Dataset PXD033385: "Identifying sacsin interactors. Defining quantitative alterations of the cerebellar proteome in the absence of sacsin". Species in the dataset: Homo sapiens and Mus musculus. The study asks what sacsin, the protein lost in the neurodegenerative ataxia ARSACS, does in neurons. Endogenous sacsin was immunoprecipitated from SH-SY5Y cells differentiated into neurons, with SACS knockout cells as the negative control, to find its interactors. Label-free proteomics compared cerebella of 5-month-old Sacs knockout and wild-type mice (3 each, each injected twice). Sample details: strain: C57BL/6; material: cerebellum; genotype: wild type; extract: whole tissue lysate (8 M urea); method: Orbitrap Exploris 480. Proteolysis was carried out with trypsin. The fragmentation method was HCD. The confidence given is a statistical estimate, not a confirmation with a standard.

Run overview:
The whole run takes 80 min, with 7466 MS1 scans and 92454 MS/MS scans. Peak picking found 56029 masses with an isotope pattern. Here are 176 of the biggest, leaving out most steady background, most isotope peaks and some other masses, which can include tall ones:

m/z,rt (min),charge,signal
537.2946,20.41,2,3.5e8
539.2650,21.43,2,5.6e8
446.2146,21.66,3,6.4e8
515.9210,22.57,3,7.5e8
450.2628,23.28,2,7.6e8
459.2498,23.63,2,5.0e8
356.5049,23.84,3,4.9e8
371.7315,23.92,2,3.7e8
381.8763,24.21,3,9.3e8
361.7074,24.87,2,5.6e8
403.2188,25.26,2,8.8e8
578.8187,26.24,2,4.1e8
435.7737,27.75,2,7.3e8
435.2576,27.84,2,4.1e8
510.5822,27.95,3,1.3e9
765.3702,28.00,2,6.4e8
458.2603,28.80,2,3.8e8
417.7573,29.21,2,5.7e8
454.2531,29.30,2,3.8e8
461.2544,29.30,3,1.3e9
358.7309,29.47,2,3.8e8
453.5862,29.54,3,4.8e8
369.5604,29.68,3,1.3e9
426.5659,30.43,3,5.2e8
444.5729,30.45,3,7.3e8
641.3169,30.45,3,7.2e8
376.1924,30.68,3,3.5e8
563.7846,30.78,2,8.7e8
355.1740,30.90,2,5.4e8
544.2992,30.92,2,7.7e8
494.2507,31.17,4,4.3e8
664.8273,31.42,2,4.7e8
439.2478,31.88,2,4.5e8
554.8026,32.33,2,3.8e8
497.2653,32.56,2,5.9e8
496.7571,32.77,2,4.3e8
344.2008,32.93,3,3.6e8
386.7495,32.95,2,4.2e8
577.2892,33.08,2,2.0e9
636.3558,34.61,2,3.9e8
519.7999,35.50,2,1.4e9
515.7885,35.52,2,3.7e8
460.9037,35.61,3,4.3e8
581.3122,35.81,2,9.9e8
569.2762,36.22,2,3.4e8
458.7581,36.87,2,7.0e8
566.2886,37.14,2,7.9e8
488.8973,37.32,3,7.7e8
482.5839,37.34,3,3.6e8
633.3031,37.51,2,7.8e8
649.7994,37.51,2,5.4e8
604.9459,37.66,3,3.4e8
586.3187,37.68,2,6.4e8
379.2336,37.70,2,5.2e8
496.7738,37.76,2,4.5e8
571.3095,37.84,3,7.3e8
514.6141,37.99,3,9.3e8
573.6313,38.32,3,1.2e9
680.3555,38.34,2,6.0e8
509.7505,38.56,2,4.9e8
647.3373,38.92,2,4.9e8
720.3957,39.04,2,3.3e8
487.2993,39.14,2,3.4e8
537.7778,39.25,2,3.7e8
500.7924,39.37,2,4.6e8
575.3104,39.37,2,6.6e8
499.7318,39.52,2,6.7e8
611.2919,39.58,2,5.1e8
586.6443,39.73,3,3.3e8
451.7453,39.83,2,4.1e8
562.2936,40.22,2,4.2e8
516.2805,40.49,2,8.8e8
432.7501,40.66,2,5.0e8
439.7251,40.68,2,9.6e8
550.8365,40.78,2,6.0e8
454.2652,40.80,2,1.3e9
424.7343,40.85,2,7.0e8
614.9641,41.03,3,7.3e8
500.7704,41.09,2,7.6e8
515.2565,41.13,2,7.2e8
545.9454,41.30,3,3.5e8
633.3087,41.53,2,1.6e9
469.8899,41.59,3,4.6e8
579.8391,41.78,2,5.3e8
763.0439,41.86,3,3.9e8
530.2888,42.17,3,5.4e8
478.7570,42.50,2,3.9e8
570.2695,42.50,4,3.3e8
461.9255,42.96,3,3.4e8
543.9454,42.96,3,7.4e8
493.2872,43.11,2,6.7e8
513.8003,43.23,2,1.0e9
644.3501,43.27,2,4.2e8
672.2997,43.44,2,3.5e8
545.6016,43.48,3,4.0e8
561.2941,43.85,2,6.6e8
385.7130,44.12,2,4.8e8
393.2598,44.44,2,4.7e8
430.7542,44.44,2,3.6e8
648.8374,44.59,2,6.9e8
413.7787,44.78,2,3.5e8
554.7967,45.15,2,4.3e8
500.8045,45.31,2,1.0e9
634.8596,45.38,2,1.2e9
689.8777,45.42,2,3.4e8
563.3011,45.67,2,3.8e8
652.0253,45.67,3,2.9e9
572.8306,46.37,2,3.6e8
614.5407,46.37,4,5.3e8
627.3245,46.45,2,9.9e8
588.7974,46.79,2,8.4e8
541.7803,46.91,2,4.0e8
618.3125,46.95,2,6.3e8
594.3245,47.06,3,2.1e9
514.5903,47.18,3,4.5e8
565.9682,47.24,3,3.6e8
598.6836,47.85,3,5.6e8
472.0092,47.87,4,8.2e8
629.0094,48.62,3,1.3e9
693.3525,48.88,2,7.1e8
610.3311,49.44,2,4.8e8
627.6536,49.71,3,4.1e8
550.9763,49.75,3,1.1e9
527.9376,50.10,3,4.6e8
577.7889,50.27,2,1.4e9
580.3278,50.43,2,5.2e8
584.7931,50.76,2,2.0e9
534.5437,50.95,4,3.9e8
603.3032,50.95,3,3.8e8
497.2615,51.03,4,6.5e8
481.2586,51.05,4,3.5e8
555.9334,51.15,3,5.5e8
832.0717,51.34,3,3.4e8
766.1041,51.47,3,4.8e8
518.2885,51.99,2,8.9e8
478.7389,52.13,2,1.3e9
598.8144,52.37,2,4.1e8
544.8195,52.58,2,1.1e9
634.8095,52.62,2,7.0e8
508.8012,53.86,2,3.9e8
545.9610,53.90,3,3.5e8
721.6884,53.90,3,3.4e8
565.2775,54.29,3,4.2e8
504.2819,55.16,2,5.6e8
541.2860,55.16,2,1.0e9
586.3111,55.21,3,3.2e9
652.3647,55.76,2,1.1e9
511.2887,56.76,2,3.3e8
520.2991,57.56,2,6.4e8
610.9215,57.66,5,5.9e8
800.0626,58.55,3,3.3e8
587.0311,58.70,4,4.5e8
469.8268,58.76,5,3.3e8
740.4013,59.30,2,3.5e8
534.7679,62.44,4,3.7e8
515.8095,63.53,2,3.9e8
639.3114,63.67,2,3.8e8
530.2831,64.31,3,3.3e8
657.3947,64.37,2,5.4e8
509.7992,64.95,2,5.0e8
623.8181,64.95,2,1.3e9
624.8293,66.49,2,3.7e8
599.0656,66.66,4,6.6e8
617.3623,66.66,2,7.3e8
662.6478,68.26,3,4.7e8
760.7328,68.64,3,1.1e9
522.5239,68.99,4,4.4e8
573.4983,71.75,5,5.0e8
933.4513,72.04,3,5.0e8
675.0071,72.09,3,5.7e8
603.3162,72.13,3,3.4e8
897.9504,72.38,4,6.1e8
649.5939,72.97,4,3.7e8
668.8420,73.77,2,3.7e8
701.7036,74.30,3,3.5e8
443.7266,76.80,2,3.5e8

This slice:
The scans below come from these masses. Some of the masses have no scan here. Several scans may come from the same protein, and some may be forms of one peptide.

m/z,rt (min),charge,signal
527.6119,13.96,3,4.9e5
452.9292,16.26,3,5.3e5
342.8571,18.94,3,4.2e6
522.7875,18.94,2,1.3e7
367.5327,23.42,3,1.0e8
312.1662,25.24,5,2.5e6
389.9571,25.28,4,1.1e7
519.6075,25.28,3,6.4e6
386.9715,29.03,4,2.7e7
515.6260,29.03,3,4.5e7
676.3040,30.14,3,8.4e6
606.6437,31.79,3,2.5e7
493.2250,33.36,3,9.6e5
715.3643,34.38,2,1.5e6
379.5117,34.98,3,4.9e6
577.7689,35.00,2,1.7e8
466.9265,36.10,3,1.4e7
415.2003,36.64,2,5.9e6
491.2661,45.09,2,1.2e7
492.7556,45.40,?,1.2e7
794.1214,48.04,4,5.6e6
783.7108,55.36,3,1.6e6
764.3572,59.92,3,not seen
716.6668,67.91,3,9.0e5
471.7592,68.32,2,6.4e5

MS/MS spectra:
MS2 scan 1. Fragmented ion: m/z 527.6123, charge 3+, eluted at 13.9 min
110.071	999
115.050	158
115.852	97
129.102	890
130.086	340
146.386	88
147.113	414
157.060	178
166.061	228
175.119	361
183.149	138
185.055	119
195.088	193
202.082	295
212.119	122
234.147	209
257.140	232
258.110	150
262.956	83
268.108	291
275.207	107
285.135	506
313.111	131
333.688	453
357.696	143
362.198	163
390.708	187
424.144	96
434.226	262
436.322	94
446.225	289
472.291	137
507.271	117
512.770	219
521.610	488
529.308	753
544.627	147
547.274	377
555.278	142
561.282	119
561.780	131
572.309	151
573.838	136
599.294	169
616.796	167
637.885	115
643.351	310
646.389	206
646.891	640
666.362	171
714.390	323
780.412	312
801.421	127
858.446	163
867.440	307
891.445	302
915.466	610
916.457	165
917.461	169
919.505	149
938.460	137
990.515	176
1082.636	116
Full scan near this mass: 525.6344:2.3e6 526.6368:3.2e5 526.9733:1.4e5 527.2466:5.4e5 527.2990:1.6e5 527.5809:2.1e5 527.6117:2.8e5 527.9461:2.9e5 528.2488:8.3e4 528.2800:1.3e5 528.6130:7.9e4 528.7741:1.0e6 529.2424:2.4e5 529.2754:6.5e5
Candidate: GRVATSAASGGHGSPLR
Conf.: 0.99
Source protein: MAP7 domain-containing protein 2 (Map7d2, A2AG50)
Interpreted peaks:
110.071 → imm. H
529.308 → y5
915.466 → b11
521.610 → parent-H2O+++
333.688 → y6++
175.119 → y1
714.390 → b8
780.412 → y8
643.351 → b7
867.440 → y9
202.082 → int(SGG)
434.226 → y9++
195.088 → int(GH)
390.708 → y8++
666.362 → y6
599.294 → y13++
858.446 → b10
362.198 → y7++
115.050 → int(GG)
572.309 → b6
357.696 → b8++
555.278 → b13++
472.291 → y4
801.421 → b9

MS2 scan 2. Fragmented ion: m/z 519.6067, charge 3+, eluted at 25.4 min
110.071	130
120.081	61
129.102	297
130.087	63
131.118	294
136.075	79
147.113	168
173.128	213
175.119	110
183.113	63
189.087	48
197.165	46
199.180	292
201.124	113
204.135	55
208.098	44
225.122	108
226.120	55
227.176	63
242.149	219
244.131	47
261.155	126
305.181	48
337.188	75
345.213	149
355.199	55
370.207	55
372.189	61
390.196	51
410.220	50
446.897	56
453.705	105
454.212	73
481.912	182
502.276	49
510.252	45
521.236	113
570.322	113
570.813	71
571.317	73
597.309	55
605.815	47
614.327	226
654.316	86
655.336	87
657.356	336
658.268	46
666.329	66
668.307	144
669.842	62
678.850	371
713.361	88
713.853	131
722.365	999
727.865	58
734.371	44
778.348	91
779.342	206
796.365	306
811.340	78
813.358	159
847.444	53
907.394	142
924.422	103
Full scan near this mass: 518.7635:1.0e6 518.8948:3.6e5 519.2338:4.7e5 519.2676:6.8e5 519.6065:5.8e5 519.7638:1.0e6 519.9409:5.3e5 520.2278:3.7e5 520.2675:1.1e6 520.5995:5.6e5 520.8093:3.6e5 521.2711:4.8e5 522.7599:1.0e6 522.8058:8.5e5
Candidate: LSESHRLHQFFR
Conf.: 0.99
Source protein: Spectrin alpha chain, non-erythrocytic 1 (Sptan1, P16546)
Interpreted peaks:
722.365 → y11++
678.850 → y10++
614.327 → y9++
173.128 → a2
481.912 → y11+++
713.853 → y11-NH3++
110.071 → imm. H
201.124 → b2
175.119 → y1
713.361 → y11-H2O++
571.317 → y8++ isotope
570.813 → y8++
183.113 → b2-H2O
669.842 → y10-H2O++
120.081 → imm. F
597.309 → y4
847.444 → y6
502.276 → y7++
605.815 → y9-NH3++
734.371 → y5

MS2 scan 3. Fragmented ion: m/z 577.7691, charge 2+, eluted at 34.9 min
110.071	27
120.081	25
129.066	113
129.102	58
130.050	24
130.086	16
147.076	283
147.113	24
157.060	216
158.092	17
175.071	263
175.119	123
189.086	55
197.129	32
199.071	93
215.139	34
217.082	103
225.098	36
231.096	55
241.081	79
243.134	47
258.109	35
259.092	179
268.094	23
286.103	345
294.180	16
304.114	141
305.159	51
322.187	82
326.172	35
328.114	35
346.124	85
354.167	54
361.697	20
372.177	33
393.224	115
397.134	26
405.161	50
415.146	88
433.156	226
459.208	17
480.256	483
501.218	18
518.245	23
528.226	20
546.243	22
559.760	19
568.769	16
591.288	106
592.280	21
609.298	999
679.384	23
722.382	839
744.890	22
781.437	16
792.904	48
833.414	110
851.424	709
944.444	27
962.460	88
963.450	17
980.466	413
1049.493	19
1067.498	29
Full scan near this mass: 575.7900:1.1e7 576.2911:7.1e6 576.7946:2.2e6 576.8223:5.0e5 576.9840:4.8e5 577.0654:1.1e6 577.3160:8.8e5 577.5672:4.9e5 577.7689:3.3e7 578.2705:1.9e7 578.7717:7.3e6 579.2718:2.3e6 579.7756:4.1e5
Candidate: SSEEIESAFR
Conf.: 0.99
Source protein: Spectrin alpha chain, non-erythrocytic 1 (Sptan1, P16546)
Interpreted peaks:
609.298 → y5
722.382 → y6
851.424 → y7
480.256 → y4
980.466 → y8
286.103 → b3-H2O
147.076 → a2
175.071 → b2
433.156 → b4
157.060 → b2-H2O
259.092 → int(EE)
304.114 → b3
175.119 → y1
393.224 → y3
833.414 → y7-H2O
591.288 → y5-H2O
217.082 → int(SE)
199.071 → int(SE-H2O)
415.146 → b4-H2O
962.460 → y8-H2O
346.124 → int(SEE)
322.187 → y2
241.081 → int(EE-H2O)
189.086 → int(SE-CO)
231.096 → int(EE-CO)
354.167 → int(EEI-H2O)
405.161 → a4
243.134 → int(EI)
328.114 → int(SEE-H2O)
215.139 → int(EI-CO)
372.177 → int(EEI)
1067.498 → y9
120.081 → imm. F
518.245 → a5
546.243 → b5
528.226 → b5-H2O
361.697 → y6++
1049.493 → y9-H2O
501.218 → int(EEIE)
459.208 → int(SEEI)
963.450 → y8-NH3
158.092 → y1-NH3
568.769 → parent-H2O++

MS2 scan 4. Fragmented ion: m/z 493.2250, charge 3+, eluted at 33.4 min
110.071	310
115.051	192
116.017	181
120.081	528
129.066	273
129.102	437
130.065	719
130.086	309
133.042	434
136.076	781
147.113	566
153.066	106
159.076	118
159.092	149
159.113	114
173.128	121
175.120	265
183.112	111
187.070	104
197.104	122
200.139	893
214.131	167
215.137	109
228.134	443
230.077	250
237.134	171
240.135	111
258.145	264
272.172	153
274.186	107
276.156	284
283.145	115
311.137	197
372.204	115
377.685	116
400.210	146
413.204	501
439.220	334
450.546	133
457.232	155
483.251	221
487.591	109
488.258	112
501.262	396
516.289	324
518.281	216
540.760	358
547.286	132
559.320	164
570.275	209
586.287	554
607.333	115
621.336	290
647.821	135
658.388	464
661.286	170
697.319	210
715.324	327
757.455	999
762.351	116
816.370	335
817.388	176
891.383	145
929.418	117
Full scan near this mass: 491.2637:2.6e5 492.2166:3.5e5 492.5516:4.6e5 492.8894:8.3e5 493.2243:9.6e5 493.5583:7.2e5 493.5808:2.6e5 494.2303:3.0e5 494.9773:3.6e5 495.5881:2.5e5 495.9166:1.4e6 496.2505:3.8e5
Candidate: GRWTC[+57.0215]TEFYEK as its M+1 isotope
Conf.: 0.99
Source protein: TSC22 domain family protein 1 (Tsc22d1, P62500)
Interpreted peaks:
136.076 → imm. Y
147.113 → y1
586.287 → y4
120.081 → imm. F
129.102 → y1-H2O
133.042 → imm. C(cam)
501.262 → b4
816.370 → y6
439.220 → y3
715.324 → y5
130.086 → y1-NH3
276.156 → y2
258.145 → y2-H2O
483.251 → b4-H2O
697.319 → y5-H2O
661.286 → b5
214.131 → b2
159.092 → imm. W
400.210 → b3
891.383 → b7
197.104 → b2-NH3

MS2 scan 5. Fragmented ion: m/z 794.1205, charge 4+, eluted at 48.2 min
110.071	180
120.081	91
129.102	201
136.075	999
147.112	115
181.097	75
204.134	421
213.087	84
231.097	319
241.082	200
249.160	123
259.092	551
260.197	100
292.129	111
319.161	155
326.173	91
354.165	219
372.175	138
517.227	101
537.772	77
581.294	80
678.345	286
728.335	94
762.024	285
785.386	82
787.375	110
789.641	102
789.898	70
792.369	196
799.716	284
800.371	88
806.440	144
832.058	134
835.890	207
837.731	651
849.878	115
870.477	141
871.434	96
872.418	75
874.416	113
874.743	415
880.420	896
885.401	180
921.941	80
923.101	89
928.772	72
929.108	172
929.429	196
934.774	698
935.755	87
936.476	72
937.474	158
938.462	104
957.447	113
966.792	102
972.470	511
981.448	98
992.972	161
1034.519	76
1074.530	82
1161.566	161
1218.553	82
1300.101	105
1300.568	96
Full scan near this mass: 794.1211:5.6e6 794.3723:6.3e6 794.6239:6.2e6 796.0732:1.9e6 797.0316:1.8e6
Candidate: EELYQNLTREQADYC[+57.0215]VSHMKPYVDGK
Conf.: 0.99
Source protein: Spectrin alpha chain, non-erythrocytic 1 (Sptan1, P16546)
Interpreted peaks:
136.075 → imm. Y
880.420 → y22+++
934.774 → y23+++
837.731 → y21+++
259.092 → b2
972.470 → y24+++
204.134 → y2
231.097 → a2
678.345 → y6
762.024 → y19+++
799.716 → y20+++
354.165 → b3-H2O
129.102 → y1-H2O
241.082 → b2-H2O
792.369 → y13++
885.401 → y15++
110.071 → imm. H
1161.566 → y10
937.474 → y8
319.161 → y3
806.440 → y7
372.175 → b3
147.112 → y1
849.878 → y14++
292.129 → int(YQ)
517.227 → b4-H2O
728.335 → y18+++
1074.530 → y9
581.294 → y5
537.772 → y9++
872.418 → b7-H2O

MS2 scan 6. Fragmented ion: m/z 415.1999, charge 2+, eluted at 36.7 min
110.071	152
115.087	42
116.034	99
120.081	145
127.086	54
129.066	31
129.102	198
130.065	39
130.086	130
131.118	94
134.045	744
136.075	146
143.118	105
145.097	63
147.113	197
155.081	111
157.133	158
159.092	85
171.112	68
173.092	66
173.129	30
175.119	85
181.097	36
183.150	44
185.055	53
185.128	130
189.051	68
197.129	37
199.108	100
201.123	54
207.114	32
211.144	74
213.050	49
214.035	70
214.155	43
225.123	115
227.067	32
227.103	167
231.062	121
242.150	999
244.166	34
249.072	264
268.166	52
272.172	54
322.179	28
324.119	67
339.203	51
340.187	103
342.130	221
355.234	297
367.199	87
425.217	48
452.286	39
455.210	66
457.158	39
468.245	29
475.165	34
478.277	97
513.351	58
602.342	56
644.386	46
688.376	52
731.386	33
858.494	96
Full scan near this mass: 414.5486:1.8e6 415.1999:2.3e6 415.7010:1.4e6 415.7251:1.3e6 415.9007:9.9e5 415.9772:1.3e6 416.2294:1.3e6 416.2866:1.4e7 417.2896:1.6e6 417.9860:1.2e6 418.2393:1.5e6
Candidate: IQLPEDD
Conf.: 0.95
Source protein: NADH dehydrogenase [ubiquinone] 1 beta subcomplex subunit 11, mitochondrial (Ndufb11, O09111)
Interpreted peaks:
242.150 → b2
134.045 → y1
355.234 → b3
249.072 → y2
342.130 → int(PED)
231.062 → y2-H2O
225.123 → b2-NH3
340.187 → int(LPE)
116.034 → y1-H2O
324.119 → int(PED-H2O)
455.210 → int(LPED)
339.203 → int(QLP)
214.155 → a2
452.286 → b4
457.158 → y4-H2O
475.165 → y4
468.245 → int(QLPE)
322.179 → int(LPE-H2O)

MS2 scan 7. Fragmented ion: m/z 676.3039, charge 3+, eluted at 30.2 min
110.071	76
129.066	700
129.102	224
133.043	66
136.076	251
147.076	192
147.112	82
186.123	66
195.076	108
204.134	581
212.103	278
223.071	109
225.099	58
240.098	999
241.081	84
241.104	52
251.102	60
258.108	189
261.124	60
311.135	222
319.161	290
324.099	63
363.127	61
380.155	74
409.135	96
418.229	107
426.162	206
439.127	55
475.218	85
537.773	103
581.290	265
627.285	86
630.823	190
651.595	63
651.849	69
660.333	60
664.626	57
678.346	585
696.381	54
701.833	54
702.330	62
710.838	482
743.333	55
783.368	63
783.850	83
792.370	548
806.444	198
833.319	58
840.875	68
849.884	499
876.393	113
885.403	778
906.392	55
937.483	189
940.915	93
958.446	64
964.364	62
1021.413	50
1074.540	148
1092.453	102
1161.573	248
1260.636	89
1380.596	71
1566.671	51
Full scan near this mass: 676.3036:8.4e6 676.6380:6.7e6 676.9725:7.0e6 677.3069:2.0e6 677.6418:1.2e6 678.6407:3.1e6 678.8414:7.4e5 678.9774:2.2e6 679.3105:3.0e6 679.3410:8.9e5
Against scan 5, the neutral mass is about 1146.56 Da lighter. Recurring here: scan 5's y7, y8, y9, y9++, y10, y13++, y14++ and y15++.
Candidate: EQADYC[+57.0215]VSHMKPYVDGK
Conf.: 0.99
Source protein: Spectrin alpha chain, non-erythrocytic 1 (Sptan1, P16546)
Interpreted peaks:
240.098 → b2-H2O
885.403 → y15++
678.346 → y6
204.134 → y2
792.370 → y13++
849.884 → y14++
710.838 → y12++
319.161 → y3
581.290 → y5
136.076 → imm. Y
1161.573 → y10
129.102 → y1-H2O
311.135 → b3-H2O
426.162 → b4-H2O
806.444 → y7
630.823 → y11++
937.483 → y8
258.108 → b2
1074.540 → y9
876.393 → y15-H2O++
418.229 → y4
537.773 → y9++
1260.636 → y11
475.218 → int(PYVD)
241.081 → b2-NH3
783.850 → y13-NH3++
147.112 → y1
110.071 → imm. H
840.875 → y14-H2O++
186.123 → y2-H2O
133.043 → imm. C(cam)
324.099 → int(YC[+57.0215])
783.368 → y13-H2O++
702.330 → y12-NH3++
261.124 → int(PY)
660.333 → y6-H2O
225.099 → int(SH)
439.127 → int(DYC[+57.0215])
701.833 → y12-H2O++

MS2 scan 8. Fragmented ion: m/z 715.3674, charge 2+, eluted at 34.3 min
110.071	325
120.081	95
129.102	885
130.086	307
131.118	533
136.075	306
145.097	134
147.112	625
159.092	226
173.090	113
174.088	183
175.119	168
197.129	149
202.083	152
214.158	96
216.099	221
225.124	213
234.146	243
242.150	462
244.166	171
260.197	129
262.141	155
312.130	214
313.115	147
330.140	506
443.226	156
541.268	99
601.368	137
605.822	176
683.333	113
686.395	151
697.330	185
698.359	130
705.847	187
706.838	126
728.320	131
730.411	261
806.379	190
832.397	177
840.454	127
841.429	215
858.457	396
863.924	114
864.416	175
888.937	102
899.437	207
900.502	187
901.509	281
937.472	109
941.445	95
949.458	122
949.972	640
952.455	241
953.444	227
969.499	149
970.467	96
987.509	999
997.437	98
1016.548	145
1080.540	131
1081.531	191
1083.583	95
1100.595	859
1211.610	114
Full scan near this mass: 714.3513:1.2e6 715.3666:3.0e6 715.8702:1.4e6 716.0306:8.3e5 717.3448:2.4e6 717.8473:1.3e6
Candidate: NSQLEQENNLLK
Conf.: 0.99
Source protein: TSC22 domain family protein 1 (Tsc22d1, P62500)
Interpreted peaks:
987.509 → y8
129.102 → y1-H2O
1100.595 → y9
147.112 → y1
330.140 → b3
242.150 → int(QL)
858.457 → y7
130.086 → y1-NH3
730.411 → y6
216.099 → int(SQ)
841.429 → y7-NH3
312.130 → b3-H2O
174.088 → a2
605.822 → y10-H2O++
443.226 → b4
202.083 → b2
969.499 → y8-H2O
313.115 → b3-NH3
601.368 → y5
260.197 → y2
840.454 → y7-H2O
1211.610 → y10-NH3
1083.583 → y9-NH3

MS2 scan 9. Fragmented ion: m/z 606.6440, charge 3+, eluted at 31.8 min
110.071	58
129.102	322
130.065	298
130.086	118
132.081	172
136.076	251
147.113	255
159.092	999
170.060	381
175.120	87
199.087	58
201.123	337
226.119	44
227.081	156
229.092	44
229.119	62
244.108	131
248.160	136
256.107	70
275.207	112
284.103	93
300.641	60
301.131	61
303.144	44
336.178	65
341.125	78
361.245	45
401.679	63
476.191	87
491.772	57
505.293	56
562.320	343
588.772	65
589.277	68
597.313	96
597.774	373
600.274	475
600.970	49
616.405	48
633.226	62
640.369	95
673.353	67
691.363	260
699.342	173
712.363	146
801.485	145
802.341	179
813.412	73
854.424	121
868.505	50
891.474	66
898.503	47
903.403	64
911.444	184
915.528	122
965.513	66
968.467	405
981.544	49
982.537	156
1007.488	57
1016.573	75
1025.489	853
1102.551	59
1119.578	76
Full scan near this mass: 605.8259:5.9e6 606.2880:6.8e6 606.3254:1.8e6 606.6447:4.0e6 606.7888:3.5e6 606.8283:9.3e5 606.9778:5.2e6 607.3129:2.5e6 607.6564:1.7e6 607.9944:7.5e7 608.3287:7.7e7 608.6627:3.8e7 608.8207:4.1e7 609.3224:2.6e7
Candidate: DRVNDVCTNGQDLIKK
Conf.: 0.99
Source protein: Spectrin alpha chain, non-erythrocytic 1 (Sptan1, P16546)
Interpreted peaks:
600.274 → b5
129.102 → y1-H2O
147.113 → y1
699.342 → b6
801.485 → y7
915.528 → y8
130.086 → y1-NH3
275.207 → y2
1119.578 → y10
1016.573 → y9
903.403 → b8
401.679 → b7++
300.641 → b5++
1102.551 → y10-NH3
600.970 → parent-NH3+++
616.405 → y5
898.503 → y8-NH3

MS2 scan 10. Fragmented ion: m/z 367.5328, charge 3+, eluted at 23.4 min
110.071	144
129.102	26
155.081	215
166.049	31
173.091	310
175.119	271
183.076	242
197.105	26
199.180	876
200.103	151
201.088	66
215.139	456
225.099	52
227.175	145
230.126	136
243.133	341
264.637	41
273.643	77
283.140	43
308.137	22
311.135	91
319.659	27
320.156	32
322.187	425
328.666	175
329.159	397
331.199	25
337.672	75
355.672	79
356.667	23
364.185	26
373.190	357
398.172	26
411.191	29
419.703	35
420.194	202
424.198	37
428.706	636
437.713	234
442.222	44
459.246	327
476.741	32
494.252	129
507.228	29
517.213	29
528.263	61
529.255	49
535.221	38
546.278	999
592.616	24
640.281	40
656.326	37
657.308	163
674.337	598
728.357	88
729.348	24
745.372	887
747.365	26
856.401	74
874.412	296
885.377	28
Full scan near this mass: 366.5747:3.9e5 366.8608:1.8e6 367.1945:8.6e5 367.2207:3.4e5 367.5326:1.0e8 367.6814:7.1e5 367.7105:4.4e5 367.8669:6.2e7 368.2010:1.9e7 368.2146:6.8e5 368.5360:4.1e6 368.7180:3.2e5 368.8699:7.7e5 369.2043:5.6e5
Candidate: LLEAQSHFR
Conf.: 0.99
Source protein: Spectrin alpha chain, non-erythrocytic 1 (Sptan1, P16546)
Interpreted peaks:
546.278 → y4
745.372 → y6
199.180 → a2
428.706 → y7-H2O++
674.337 → y5
215.139 → int(LE-CO)
322.187 → y2
329.159 → y5-NH3++
373.190 → y6++
243.133 → int(LE)
459.246 → y3
173.091 → int(EA-CO)
874.412 → y7
175.119 → y1
183.076 → int(EA-H2O)
437.713 → y7++
328.666 → y5-H2O++
657.308 → y5-NH3
200.103 → int(AQ)
227.175 → b2
110.071 → imm. H
230.126 → y3++
494.252 → y8++
273.643 → y4++
337.672 → y5++
856.401 → y7-H2O
201.088 → int(EA)
528.263 → y4-H2O
225.099 → int(SH)
529.255 → y4-NH3
442.222 → y3-NH3
264.637 → y4-H2O++
656.326 → y5-H2O
364.185 → y6-H2O++

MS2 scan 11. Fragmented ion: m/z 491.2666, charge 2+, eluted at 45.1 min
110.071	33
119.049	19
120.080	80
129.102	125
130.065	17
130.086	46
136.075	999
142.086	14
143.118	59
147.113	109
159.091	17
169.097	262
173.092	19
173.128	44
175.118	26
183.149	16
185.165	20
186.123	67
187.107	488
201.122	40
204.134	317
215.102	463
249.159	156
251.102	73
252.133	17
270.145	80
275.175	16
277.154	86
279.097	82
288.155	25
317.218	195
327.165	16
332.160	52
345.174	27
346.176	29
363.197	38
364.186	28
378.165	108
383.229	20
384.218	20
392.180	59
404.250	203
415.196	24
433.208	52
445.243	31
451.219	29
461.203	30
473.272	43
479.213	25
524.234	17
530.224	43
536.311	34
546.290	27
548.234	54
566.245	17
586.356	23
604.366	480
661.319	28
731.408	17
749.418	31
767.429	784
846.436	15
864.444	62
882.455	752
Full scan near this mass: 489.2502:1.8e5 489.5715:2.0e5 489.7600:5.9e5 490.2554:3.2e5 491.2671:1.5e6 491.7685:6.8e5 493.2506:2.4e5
Candidate: VDYLSSLGK
Conf.: 0.99
Source protein: Flotillin-2 (Flot2, Q60634)
Interpreted peaks:
136.075 → imm. Y
767.429 → y7
882.455 → y8
187.107 → a2
604.366 → y6
215.102 → b2
204.134 → y2
404.250 → y4
317.218 → y3
249.159 → int(YL-CO)
129.102 → y1-H2O
147.113 → y1
378.165 → b3
277.154 → int(YL)
279.097 → int(DY)
270.145 → int(LSS-H2O)
251.102 → int(DY-CO)
186.123 → y2-H2O
864.444 → y8-H2O
392.180 → int(DYL)
130.086 → y1-NH3
173.128 → int(LS-CO)
473.272 → y5-H2O
201.122 → int(LS)
749.418 → y7-H2O
451.219 → int(YLSS)
346.176 → int(YLS-H2O)
364.186 → int(YLS)
345.174 → int(SSLG)
479.213 → int(DYLS)
288.155 → int(LSS)
586.356 → y6-H2O
384.218 → y7++

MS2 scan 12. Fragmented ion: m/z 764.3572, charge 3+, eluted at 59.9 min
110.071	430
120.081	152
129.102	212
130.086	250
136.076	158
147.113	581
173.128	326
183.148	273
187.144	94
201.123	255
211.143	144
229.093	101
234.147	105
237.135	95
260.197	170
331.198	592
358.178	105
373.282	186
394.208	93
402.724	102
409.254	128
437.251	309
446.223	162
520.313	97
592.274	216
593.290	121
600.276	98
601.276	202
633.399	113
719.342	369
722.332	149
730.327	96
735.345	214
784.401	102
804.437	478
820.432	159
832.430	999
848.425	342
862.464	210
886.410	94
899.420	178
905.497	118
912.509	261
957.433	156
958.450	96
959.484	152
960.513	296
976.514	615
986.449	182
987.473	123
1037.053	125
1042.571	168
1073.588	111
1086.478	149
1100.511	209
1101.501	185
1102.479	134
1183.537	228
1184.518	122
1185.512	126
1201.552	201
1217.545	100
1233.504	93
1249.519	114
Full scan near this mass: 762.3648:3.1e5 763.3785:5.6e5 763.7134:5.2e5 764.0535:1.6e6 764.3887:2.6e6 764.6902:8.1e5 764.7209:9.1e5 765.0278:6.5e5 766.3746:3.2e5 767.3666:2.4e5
Candidate: YREVNGLPIM[+31.9898]ESNYFDPSK
Conf.: 0.90
Source protein: NADH dehydrogenase [ubiquinone] 1 beta subcomplex subunit 11, mitochondrial (Ndufb11, O09111)
Interpreted peaks:
832.430 → b7
331.198 → y3
147.113 → y1
804.437 → a7
719.342 → b6
130.086 → y1-NH3
129.102 → y1-H2O
986.449 → y17++
1042.571 → b9
446.223 → y4
136.076 → imm. Y
957.433 → y8
120.081 → imm. F
1086.478 → y9
593.290 → y5
1249.519 → y10
234.147 → y2
730.327 → y12++

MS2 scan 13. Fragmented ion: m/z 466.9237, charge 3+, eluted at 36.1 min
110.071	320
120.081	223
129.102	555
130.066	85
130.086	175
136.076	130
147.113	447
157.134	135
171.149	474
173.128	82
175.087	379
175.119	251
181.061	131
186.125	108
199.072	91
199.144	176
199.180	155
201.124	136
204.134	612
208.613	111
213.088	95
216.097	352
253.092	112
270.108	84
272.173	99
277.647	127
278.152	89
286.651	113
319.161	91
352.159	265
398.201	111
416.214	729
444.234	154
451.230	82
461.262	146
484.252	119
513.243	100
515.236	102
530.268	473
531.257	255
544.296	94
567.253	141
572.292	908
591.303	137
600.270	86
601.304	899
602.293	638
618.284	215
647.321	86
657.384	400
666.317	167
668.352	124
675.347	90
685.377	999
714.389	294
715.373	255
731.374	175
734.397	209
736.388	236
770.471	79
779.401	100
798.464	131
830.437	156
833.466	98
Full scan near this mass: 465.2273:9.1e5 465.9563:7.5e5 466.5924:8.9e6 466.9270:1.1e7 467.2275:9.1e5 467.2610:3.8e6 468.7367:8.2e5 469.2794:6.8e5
Candidate: RWTQLLANSAT[-18.0106]R
Conf.: 0.55
Alternatives: RWTQLLANS[-18.0106]ATR 0.30
Source protein: Spectrin alpha chain, non-erythrocytic 1 (Sptan1, P16546)
Interpreted peaks (top candidate):
685.377 → b5
572.292 → b4
601.304 → y6
530.268 → y5
657.384 → a5
714.389 → y7
175.119 → y1
444.234 → b3
798.464 → b6
277.647 → b4-H2O++
668.352 → b5-NH3
286.651 → b4++
208.613 → y4++
513.243 → y5-NH3
544.296 → a4
770.471 → a6

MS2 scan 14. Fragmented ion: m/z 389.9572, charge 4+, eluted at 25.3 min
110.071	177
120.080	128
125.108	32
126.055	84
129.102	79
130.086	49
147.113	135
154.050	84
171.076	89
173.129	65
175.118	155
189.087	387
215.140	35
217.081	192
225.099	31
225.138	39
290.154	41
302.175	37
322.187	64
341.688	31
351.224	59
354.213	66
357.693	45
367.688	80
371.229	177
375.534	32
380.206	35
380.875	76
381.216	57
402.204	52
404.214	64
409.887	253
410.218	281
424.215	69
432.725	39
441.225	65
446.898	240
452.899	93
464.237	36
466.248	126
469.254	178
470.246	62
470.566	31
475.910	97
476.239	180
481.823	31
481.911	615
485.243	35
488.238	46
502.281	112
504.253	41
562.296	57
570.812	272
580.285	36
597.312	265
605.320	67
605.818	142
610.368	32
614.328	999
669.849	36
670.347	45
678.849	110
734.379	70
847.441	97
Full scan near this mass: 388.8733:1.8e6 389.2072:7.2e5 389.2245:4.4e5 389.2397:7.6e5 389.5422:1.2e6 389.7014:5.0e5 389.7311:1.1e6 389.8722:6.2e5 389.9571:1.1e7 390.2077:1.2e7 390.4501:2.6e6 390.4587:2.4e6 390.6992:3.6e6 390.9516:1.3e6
The same neutral mass as scan 2, in a different charge state and at about the same time. Recurring here: that scan's y1, y4, y5, y7++, y8++, y9++, y10++ and y11+++.
Candidate: LSESHRLHQFFR
Conf.: 0.99
Source protein: Spectrin alpha chain, non-erythrocytic 1 (Sptan1, P16546)
Interpreted peaks:
614.328 → y9++
481.911 → y11+++
189.087 → int(SE-CO)
410.218 → y9+++ isotope
570.812 → y8++
597.312 → y4
409.887 → y9+++
217.081 → int(SE)
469.254 → y3
110.071 → imm. H
175.118 → y1
605.818 → y9-NH3++
120.080 → imm. F
502.281 → y7++
678.849 → y10++
452.899 → y10+++
367.688 → y5++
380.875 → y8+++
734.379 → y5
605.320 → y9-H2O++
173.129 → a2
322.187 → y2
562.296 → y8-NH3++
670.347 → y10-H2O++ isotope
302.175 → a3
580.285 → y4-NH3
669.849 → y10-H2O++
225.099 → int(SH)

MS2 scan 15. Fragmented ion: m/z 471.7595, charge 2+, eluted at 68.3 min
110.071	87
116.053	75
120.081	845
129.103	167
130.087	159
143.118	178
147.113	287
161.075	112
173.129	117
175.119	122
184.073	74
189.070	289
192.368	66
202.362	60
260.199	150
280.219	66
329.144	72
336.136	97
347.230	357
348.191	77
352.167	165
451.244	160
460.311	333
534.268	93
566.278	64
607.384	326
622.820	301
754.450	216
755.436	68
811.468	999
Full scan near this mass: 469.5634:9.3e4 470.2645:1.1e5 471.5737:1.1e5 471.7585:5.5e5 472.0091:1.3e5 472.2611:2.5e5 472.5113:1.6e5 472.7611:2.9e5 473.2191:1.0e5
Candidate: MGFFLSLK
Conf.: 0.99
Source protein: Protein AAR2 homolog (Aar2, Q9D2V5)
Interpreted peaks:
811.468 → y7
120.081 → imm. F
347.230 → y3
460.311 → y4
607.384 → y5
189.070 → b2
147.113 → y1
754.450 → y6
129.103 → y1-H2O
352.167 → int(GFF)
130.087 → y1-NH3
260.199 → y2
161.075 → a2
336.136 → b3
348.191 → int(FLS)

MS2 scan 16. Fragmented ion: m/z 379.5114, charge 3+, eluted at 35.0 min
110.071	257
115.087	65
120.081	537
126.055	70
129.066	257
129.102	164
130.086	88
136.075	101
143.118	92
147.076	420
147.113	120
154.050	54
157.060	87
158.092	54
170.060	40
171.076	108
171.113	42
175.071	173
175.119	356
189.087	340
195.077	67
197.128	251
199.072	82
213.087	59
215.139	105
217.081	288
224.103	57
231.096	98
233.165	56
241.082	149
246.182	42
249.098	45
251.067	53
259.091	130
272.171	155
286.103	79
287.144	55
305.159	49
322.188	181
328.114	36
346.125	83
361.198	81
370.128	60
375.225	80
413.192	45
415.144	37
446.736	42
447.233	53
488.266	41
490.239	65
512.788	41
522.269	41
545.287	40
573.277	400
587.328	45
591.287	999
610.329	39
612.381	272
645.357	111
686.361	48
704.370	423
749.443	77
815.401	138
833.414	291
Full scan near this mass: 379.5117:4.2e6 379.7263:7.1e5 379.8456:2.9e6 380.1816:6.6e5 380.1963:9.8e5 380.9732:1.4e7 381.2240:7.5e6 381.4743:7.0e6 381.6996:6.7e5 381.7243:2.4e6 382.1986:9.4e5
Compared with scan 3, this peptide measures about 18.01 Da lighter. Recurring here: that scan's b2, y1 and y2. Moved by the same mass: that scan's y5 to 591.287, y6 to 704.370, y7 to 833.414.
Candidate: SSEEIES[-18.0106]AFR
Conf.: 0.50
Alternatives: SSEEIE[-18.0106]SAFR 0.35
Source protein: Spectrin alpha chain, non-erythrocytic 1 (Sptan1, P16546)
Interpreted peaks (top candidate):
591.287 → y5
120.081 → imm. F
704.370 → y6
147.076 → a2
573.277 → y5-H2O
175.119 → y1
189.087 → int(SE-CO)
833.414 → y7
217.081 → int(SE)
322.188 → y2
175.071 → b2
241.082 → int(EE-H2O)
815.401 → y7-H2O
259.091 → int(EE)
171.076 → int(ES[-18.0106]-CO)
231.096 → int(EE-CO)
157.060 → b2-H2O
346.125 → int(SEE)
199.072 → int(ES[-18.0106])
286.103 → b3-H2O
287.144 → y5-H2O++
158.092 → y1-NH3
305.159 → y2-NH3
686.361 → y6-H2O
415.144 → b4-H2O
328.114 → int(SEE-H2O)

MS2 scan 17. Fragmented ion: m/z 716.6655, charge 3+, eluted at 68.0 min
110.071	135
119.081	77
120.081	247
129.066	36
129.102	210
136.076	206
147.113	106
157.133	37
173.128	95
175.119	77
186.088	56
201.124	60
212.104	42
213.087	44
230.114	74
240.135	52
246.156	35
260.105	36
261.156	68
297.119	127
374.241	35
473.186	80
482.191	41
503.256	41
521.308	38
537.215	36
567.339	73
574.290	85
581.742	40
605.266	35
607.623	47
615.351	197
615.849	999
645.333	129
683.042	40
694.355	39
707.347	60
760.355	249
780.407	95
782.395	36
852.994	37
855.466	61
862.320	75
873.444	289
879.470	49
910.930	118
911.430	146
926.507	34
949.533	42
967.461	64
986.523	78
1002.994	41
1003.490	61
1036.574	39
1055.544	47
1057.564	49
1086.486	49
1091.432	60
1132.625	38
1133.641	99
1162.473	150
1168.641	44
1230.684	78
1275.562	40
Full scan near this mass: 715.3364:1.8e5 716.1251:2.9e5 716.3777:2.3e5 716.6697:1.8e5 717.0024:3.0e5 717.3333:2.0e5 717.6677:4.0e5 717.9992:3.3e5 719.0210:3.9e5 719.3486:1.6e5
Candidate: MPPYDEETQAIIDAAQEAR
Conf.: 0.99
Source protein: Glucosidase 2 subunit beta (Prkcsh, O08795)
Interpreted peaks:
873.444 → y8
760.355 → y7
136.076 → imm. Y
1162.473 → b10
645.333 → y6
574.290 → y5
986.523 → y9
175.119 → y1
862.320 → b7
1091.432 → b9
1057.564 → y10
503.256 → y4
1275.562 → b11
246.156 → y2

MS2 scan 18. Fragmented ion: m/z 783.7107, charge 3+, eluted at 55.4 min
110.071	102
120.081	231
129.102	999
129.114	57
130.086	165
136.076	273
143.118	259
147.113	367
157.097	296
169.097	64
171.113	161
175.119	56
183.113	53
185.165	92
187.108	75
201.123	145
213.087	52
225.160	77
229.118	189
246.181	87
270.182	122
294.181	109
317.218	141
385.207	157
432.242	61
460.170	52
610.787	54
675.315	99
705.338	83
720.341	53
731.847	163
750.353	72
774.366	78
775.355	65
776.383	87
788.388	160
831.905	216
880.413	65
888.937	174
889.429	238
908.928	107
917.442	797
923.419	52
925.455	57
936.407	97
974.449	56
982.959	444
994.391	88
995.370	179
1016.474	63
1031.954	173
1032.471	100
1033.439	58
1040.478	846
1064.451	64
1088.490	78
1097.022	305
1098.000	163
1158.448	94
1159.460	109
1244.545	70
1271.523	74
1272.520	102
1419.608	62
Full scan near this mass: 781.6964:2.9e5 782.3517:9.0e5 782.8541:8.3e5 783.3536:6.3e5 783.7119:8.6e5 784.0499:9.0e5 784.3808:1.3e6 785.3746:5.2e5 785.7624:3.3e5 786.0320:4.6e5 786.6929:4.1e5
Candidate: GVIDMGNSLIERGAC[+57.0215]AGSEDAVK
Conf.: 0.99
Source protein: Spectrin alpha chain, non-erythrocytic 1 (Sptan1, P16546)
Interpreted peaks:
129.102 → a2
1040.478 → y20++
917.442 → y18++
982.959 → y19++
147.113 → y1
1097.022 → y21++
157.097 → b2
143.118 → int(AV-CO)
831.905 → y16++
229.118 → int(ID)
888.937 → y17++
1031.954 → y20-NH3++
130.086 → y1-NH3
731.847 → y14++
171.113 → int(AV)
788.388 → y15++
385.207 → b4
201.123 → int(SL)
317.218 → y3
270.182 → b3
908.928 → y18-NH3++
675.315 → y13++
936.407 → y9
246.181 → y2
776.383 → y8
705.338 → y7
1088.490 → y21-NH3++
880.413 → y17-NH3++
1064.451 → y11
432.242 → y4
129.114 → imm. R
974.449 → y19-NH3++
610.787 → y12++
183.113 → int(SL-H2O)

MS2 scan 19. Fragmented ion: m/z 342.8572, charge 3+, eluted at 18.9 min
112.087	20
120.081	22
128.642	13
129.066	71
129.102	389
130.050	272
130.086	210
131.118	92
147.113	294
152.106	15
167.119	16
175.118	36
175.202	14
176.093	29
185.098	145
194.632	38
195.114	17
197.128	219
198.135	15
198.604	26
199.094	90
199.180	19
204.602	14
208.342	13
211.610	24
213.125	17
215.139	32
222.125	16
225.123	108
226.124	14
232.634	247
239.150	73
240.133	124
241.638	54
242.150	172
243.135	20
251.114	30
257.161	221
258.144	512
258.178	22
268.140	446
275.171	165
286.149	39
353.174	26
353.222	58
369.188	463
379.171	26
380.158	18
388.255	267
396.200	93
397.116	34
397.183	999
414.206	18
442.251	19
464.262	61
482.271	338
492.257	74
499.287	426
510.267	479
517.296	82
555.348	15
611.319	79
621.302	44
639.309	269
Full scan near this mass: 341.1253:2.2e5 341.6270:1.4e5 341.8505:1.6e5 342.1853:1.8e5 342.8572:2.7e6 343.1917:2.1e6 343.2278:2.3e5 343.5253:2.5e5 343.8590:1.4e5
Candidate: E[-18.0106]RELELQK
Conf.: 0.45
Alternatives: ERE[-18.0106]LELQK 0.45
Source protein: Spectrin alpha chain, non-erythrocytic 1 (Sptan1, P16546)
Interpreted peaks (top candidate):
397.183 → b3
258.144 → y2-NH3
510.267 → b4
369.188 → a3
268.140 → b2
499.287 → y4-H2O
129.102 → y1-H2O
482.271 → a4
147.113 → y1
639.309 → b5
388.255 → y3
257.161 → y2-H2O
130.086 → y1-NH3
242.150 → int(LQ)
275.171 → y2
225.123 → int(EL-H2O)
199.094 → b3++
517.296 → y4
611.319 → a5
492.257 → b4-H2O
621.302 → b5-H2O
286.149 → int(RE)
194.632 → y3++
215.139 → int(EL-CO)
251.114 → b2-NH3
379.171 → b3-H2O
243.135 → int(EL)
112.087 → imm. R-NH3
380.158 → b3-NH3

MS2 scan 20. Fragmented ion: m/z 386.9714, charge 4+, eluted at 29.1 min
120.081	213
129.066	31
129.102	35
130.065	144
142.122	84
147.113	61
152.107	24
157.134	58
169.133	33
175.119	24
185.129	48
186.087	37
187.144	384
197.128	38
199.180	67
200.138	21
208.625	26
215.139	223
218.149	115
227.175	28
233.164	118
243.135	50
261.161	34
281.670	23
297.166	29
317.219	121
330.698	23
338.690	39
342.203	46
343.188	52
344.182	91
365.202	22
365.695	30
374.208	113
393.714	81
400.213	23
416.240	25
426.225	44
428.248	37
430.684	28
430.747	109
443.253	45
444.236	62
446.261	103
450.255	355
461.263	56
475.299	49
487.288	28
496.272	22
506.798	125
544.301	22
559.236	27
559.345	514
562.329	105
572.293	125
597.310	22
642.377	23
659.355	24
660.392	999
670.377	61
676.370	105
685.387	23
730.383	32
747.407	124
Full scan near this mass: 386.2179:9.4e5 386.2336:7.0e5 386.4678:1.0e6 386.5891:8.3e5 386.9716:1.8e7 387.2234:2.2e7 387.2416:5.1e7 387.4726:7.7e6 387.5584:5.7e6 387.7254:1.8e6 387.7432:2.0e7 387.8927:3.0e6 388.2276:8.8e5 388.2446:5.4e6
Candidate: RWTQLLANSATRK
Conf.: 0.99
Source protein: Spectrin alpha chain, non-erythrocytic 1 (Sptan1, P16546)
Interpreted peaks:
572.293 → b4
747.407 → y7
374.208 → y7++
430.747 → y8++
562.329 → y5
676.370 → y6
444.236 → b3
147.113 → y1
343.188 → b2
475.299 → y4
426.225 → b3-H2O
338.690 → y6++
129.102 → y1-H2O
730.383 → y7-NH3
365.695 → y7-NH3++
487.288 → y9++
416.240 → a3
659.355 → y6-NH3
685.387 → b5
281.670 → y5++
544.301 → a4
365.202 → y7-H2O++

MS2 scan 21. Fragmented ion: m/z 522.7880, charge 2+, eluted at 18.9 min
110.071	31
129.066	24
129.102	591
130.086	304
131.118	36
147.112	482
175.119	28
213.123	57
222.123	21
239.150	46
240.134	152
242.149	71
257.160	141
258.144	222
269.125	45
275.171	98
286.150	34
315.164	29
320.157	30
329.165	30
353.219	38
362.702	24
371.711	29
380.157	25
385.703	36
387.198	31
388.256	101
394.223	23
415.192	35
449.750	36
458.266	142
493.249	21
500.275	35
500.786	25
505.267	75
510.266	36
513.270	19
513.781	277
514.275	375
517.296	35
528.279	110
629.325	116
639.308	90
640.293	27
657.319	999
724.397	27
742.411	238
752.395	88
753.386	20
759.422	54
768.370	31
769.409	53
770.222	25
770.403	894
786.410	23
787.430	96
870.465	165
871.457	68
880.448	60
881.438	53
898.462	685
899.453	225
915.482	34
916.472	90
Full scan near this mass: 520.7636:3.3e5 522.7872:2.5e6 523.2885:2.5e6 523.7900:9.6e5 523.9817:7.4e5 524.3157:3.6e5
Candidate: ERELELQK
Conf.: 0.99
Source protein: Spectrin alpha chain, non-erythrocytic 1 (Sptan1, P16546)
Interpreted peaks:
657.319 → b5
770.403 → b6
898.462 → b7
129.102 → y1-H2O
147.112 → y1
514.275 → parent-NH3++
130.086 → y1-NH3
513.781 → parent-H2O++
742.411 → a6
258.144 → y2-NH3
870.465 → a7
458.266 → y7++
257.160 → y2-H2O
629.325 → a5
528.279 → b4
388.256 → y3
275.171 → y2
639.308 → b5-H2O
752.395 → b6-H2O
242.149 → int(LQ)
880.448 → b7-H2O
759.422 → y6
881.438 → b7-NH3
269.125 → b2-NH3
385.703 → b6++
449.750 → y7-NH3++
510.266 → b4-H2O
415.192 → b3
500.275 → y4-NH3
517.296 → y4
286.150 → b2
387.198 → a3
320.157 → b5-H2O++
329.165 → b5++
640.293 → b5-NH3

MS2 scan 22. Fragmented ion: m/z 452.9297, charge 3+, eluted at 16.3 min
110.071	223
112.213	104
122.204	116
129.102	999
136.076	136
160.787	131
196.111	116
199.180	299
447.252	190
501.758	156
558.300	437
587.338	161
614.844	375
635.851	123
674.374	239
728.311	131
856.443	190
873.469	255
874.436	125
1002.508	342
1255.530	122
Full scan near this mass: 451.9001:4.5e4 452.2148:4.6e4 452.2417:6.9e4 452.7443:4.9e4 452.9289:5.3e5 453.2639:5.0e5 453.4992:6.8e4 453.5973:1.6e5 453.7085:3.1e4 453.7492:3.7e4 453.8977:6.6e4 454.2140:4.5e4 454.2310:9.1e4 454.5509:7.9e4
Candidate: KLLEAQSHFRK
Conf.: 0.99
Source protein: Spectrin alpha chain, non-erythrocytic 1 (Sptan1, P16546)
Interpreted peaks:
129.102 → y1-H2O
558.300 → y9++
614.844 → y10++
1002.508 → y8
873.469 → y7
674.374 → y5
110.071 → imm. H
447.252 → parent-NH3+++
856.443 → y7-NH3
587.338 → y4
501.758 → y8++

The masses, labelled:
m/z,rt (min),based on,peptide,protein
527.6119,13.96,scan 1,GRVATSAASGGHGSPLR,Map7d2
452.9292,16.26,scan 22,KLLEAQSHFRK,Sptan1
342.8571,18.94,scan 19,E[-18.0106]RELELQK (site uncertain),Sptan1
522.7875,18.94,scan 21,ERELELQK,Sptan1
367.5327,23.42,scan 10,LLEAQSHFR,Sptan1
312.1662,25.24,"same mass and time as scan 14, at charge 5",LSESHRLHQFFR,Sptan1
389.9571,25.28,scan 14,LSESHRLHQFFR,Sptan1
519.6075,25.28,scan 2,LSESHRLHQFFR,Sptan1
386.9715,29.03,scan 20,RWTQLLANSATRK,Sptan1
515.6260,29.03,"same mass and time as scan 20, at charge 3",RWTQLLANSATRK,Sptan1
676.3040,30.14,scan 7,EQADYC[+57.0215]VSHMKPYVDGK,Sptan1
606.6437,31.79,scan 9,DRVNDVCTNGQDLIKK,Sptan1
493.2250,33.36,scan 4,GRWTC[+57.0215]TEFYEK as its M+1 isotope,Tsc22d1
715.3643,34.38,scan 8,NSQLEQENNLLK,Tsc22d1
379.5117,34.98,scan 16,SSEEIES[-18.0106]AFR (site uncertain),Sptan1
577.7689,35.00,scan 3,SSEEIESAFR,Sptan1
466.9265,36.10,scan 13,RWTQLLANSAT[-18.0106]R (site uncertain),Sptan1
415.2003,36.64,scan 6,IQLPEDD,Ndufb11
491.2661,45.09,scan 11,VDYLSSLGK,Flot2
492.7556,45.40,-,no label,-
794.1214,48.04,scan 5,EELYQNLTREQADYC[+57.0215]VSHMKPYVDGK,Sptan1
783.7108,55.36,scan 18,GVIDMGNSLIERGAC[+57.0215]AGSEDAVK,Sptan1
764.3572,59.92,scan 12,YREVNGLPIM[+31.9898]ESNYFDPSK,Ndufb11
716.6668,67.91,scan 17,MPPYDEETQAIIDAAQEAR,Prkcsh
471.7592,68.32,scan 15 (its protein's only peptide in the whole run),MGFFLSLK,Aar2 (rests on one peptide)

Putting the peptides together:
- Scans 2, 3, 5, 7, 9, 10, 13, 14, 16, 18, 19, 20, 21 and 22: 11 peptides of Spectrin alpha chain, non-erythrocytic 1 (Sptan1, P16546). These scans cover residues 1608-1630, 1760-1771, 1924-1939, 2064-2076, 2078-2088, 2188-2195, 2405-2414 and 2427-2452 of its 2472 residues.
- Scans 4 and 8: 2 peptides of TSC22 domain family protein 1 (Tsc22d1, P62500). These scans cover residues 427-437 and 1021-1032 of its 1077 residues.
- Scans 6 and 12: 2 peptides of NADH dehydrogenase [ubiquinone] 1 beta subcomplex subunit 11, mitochondrial (Ndufb11, O09111). These scans cover residues 126-151 of its 151 residues.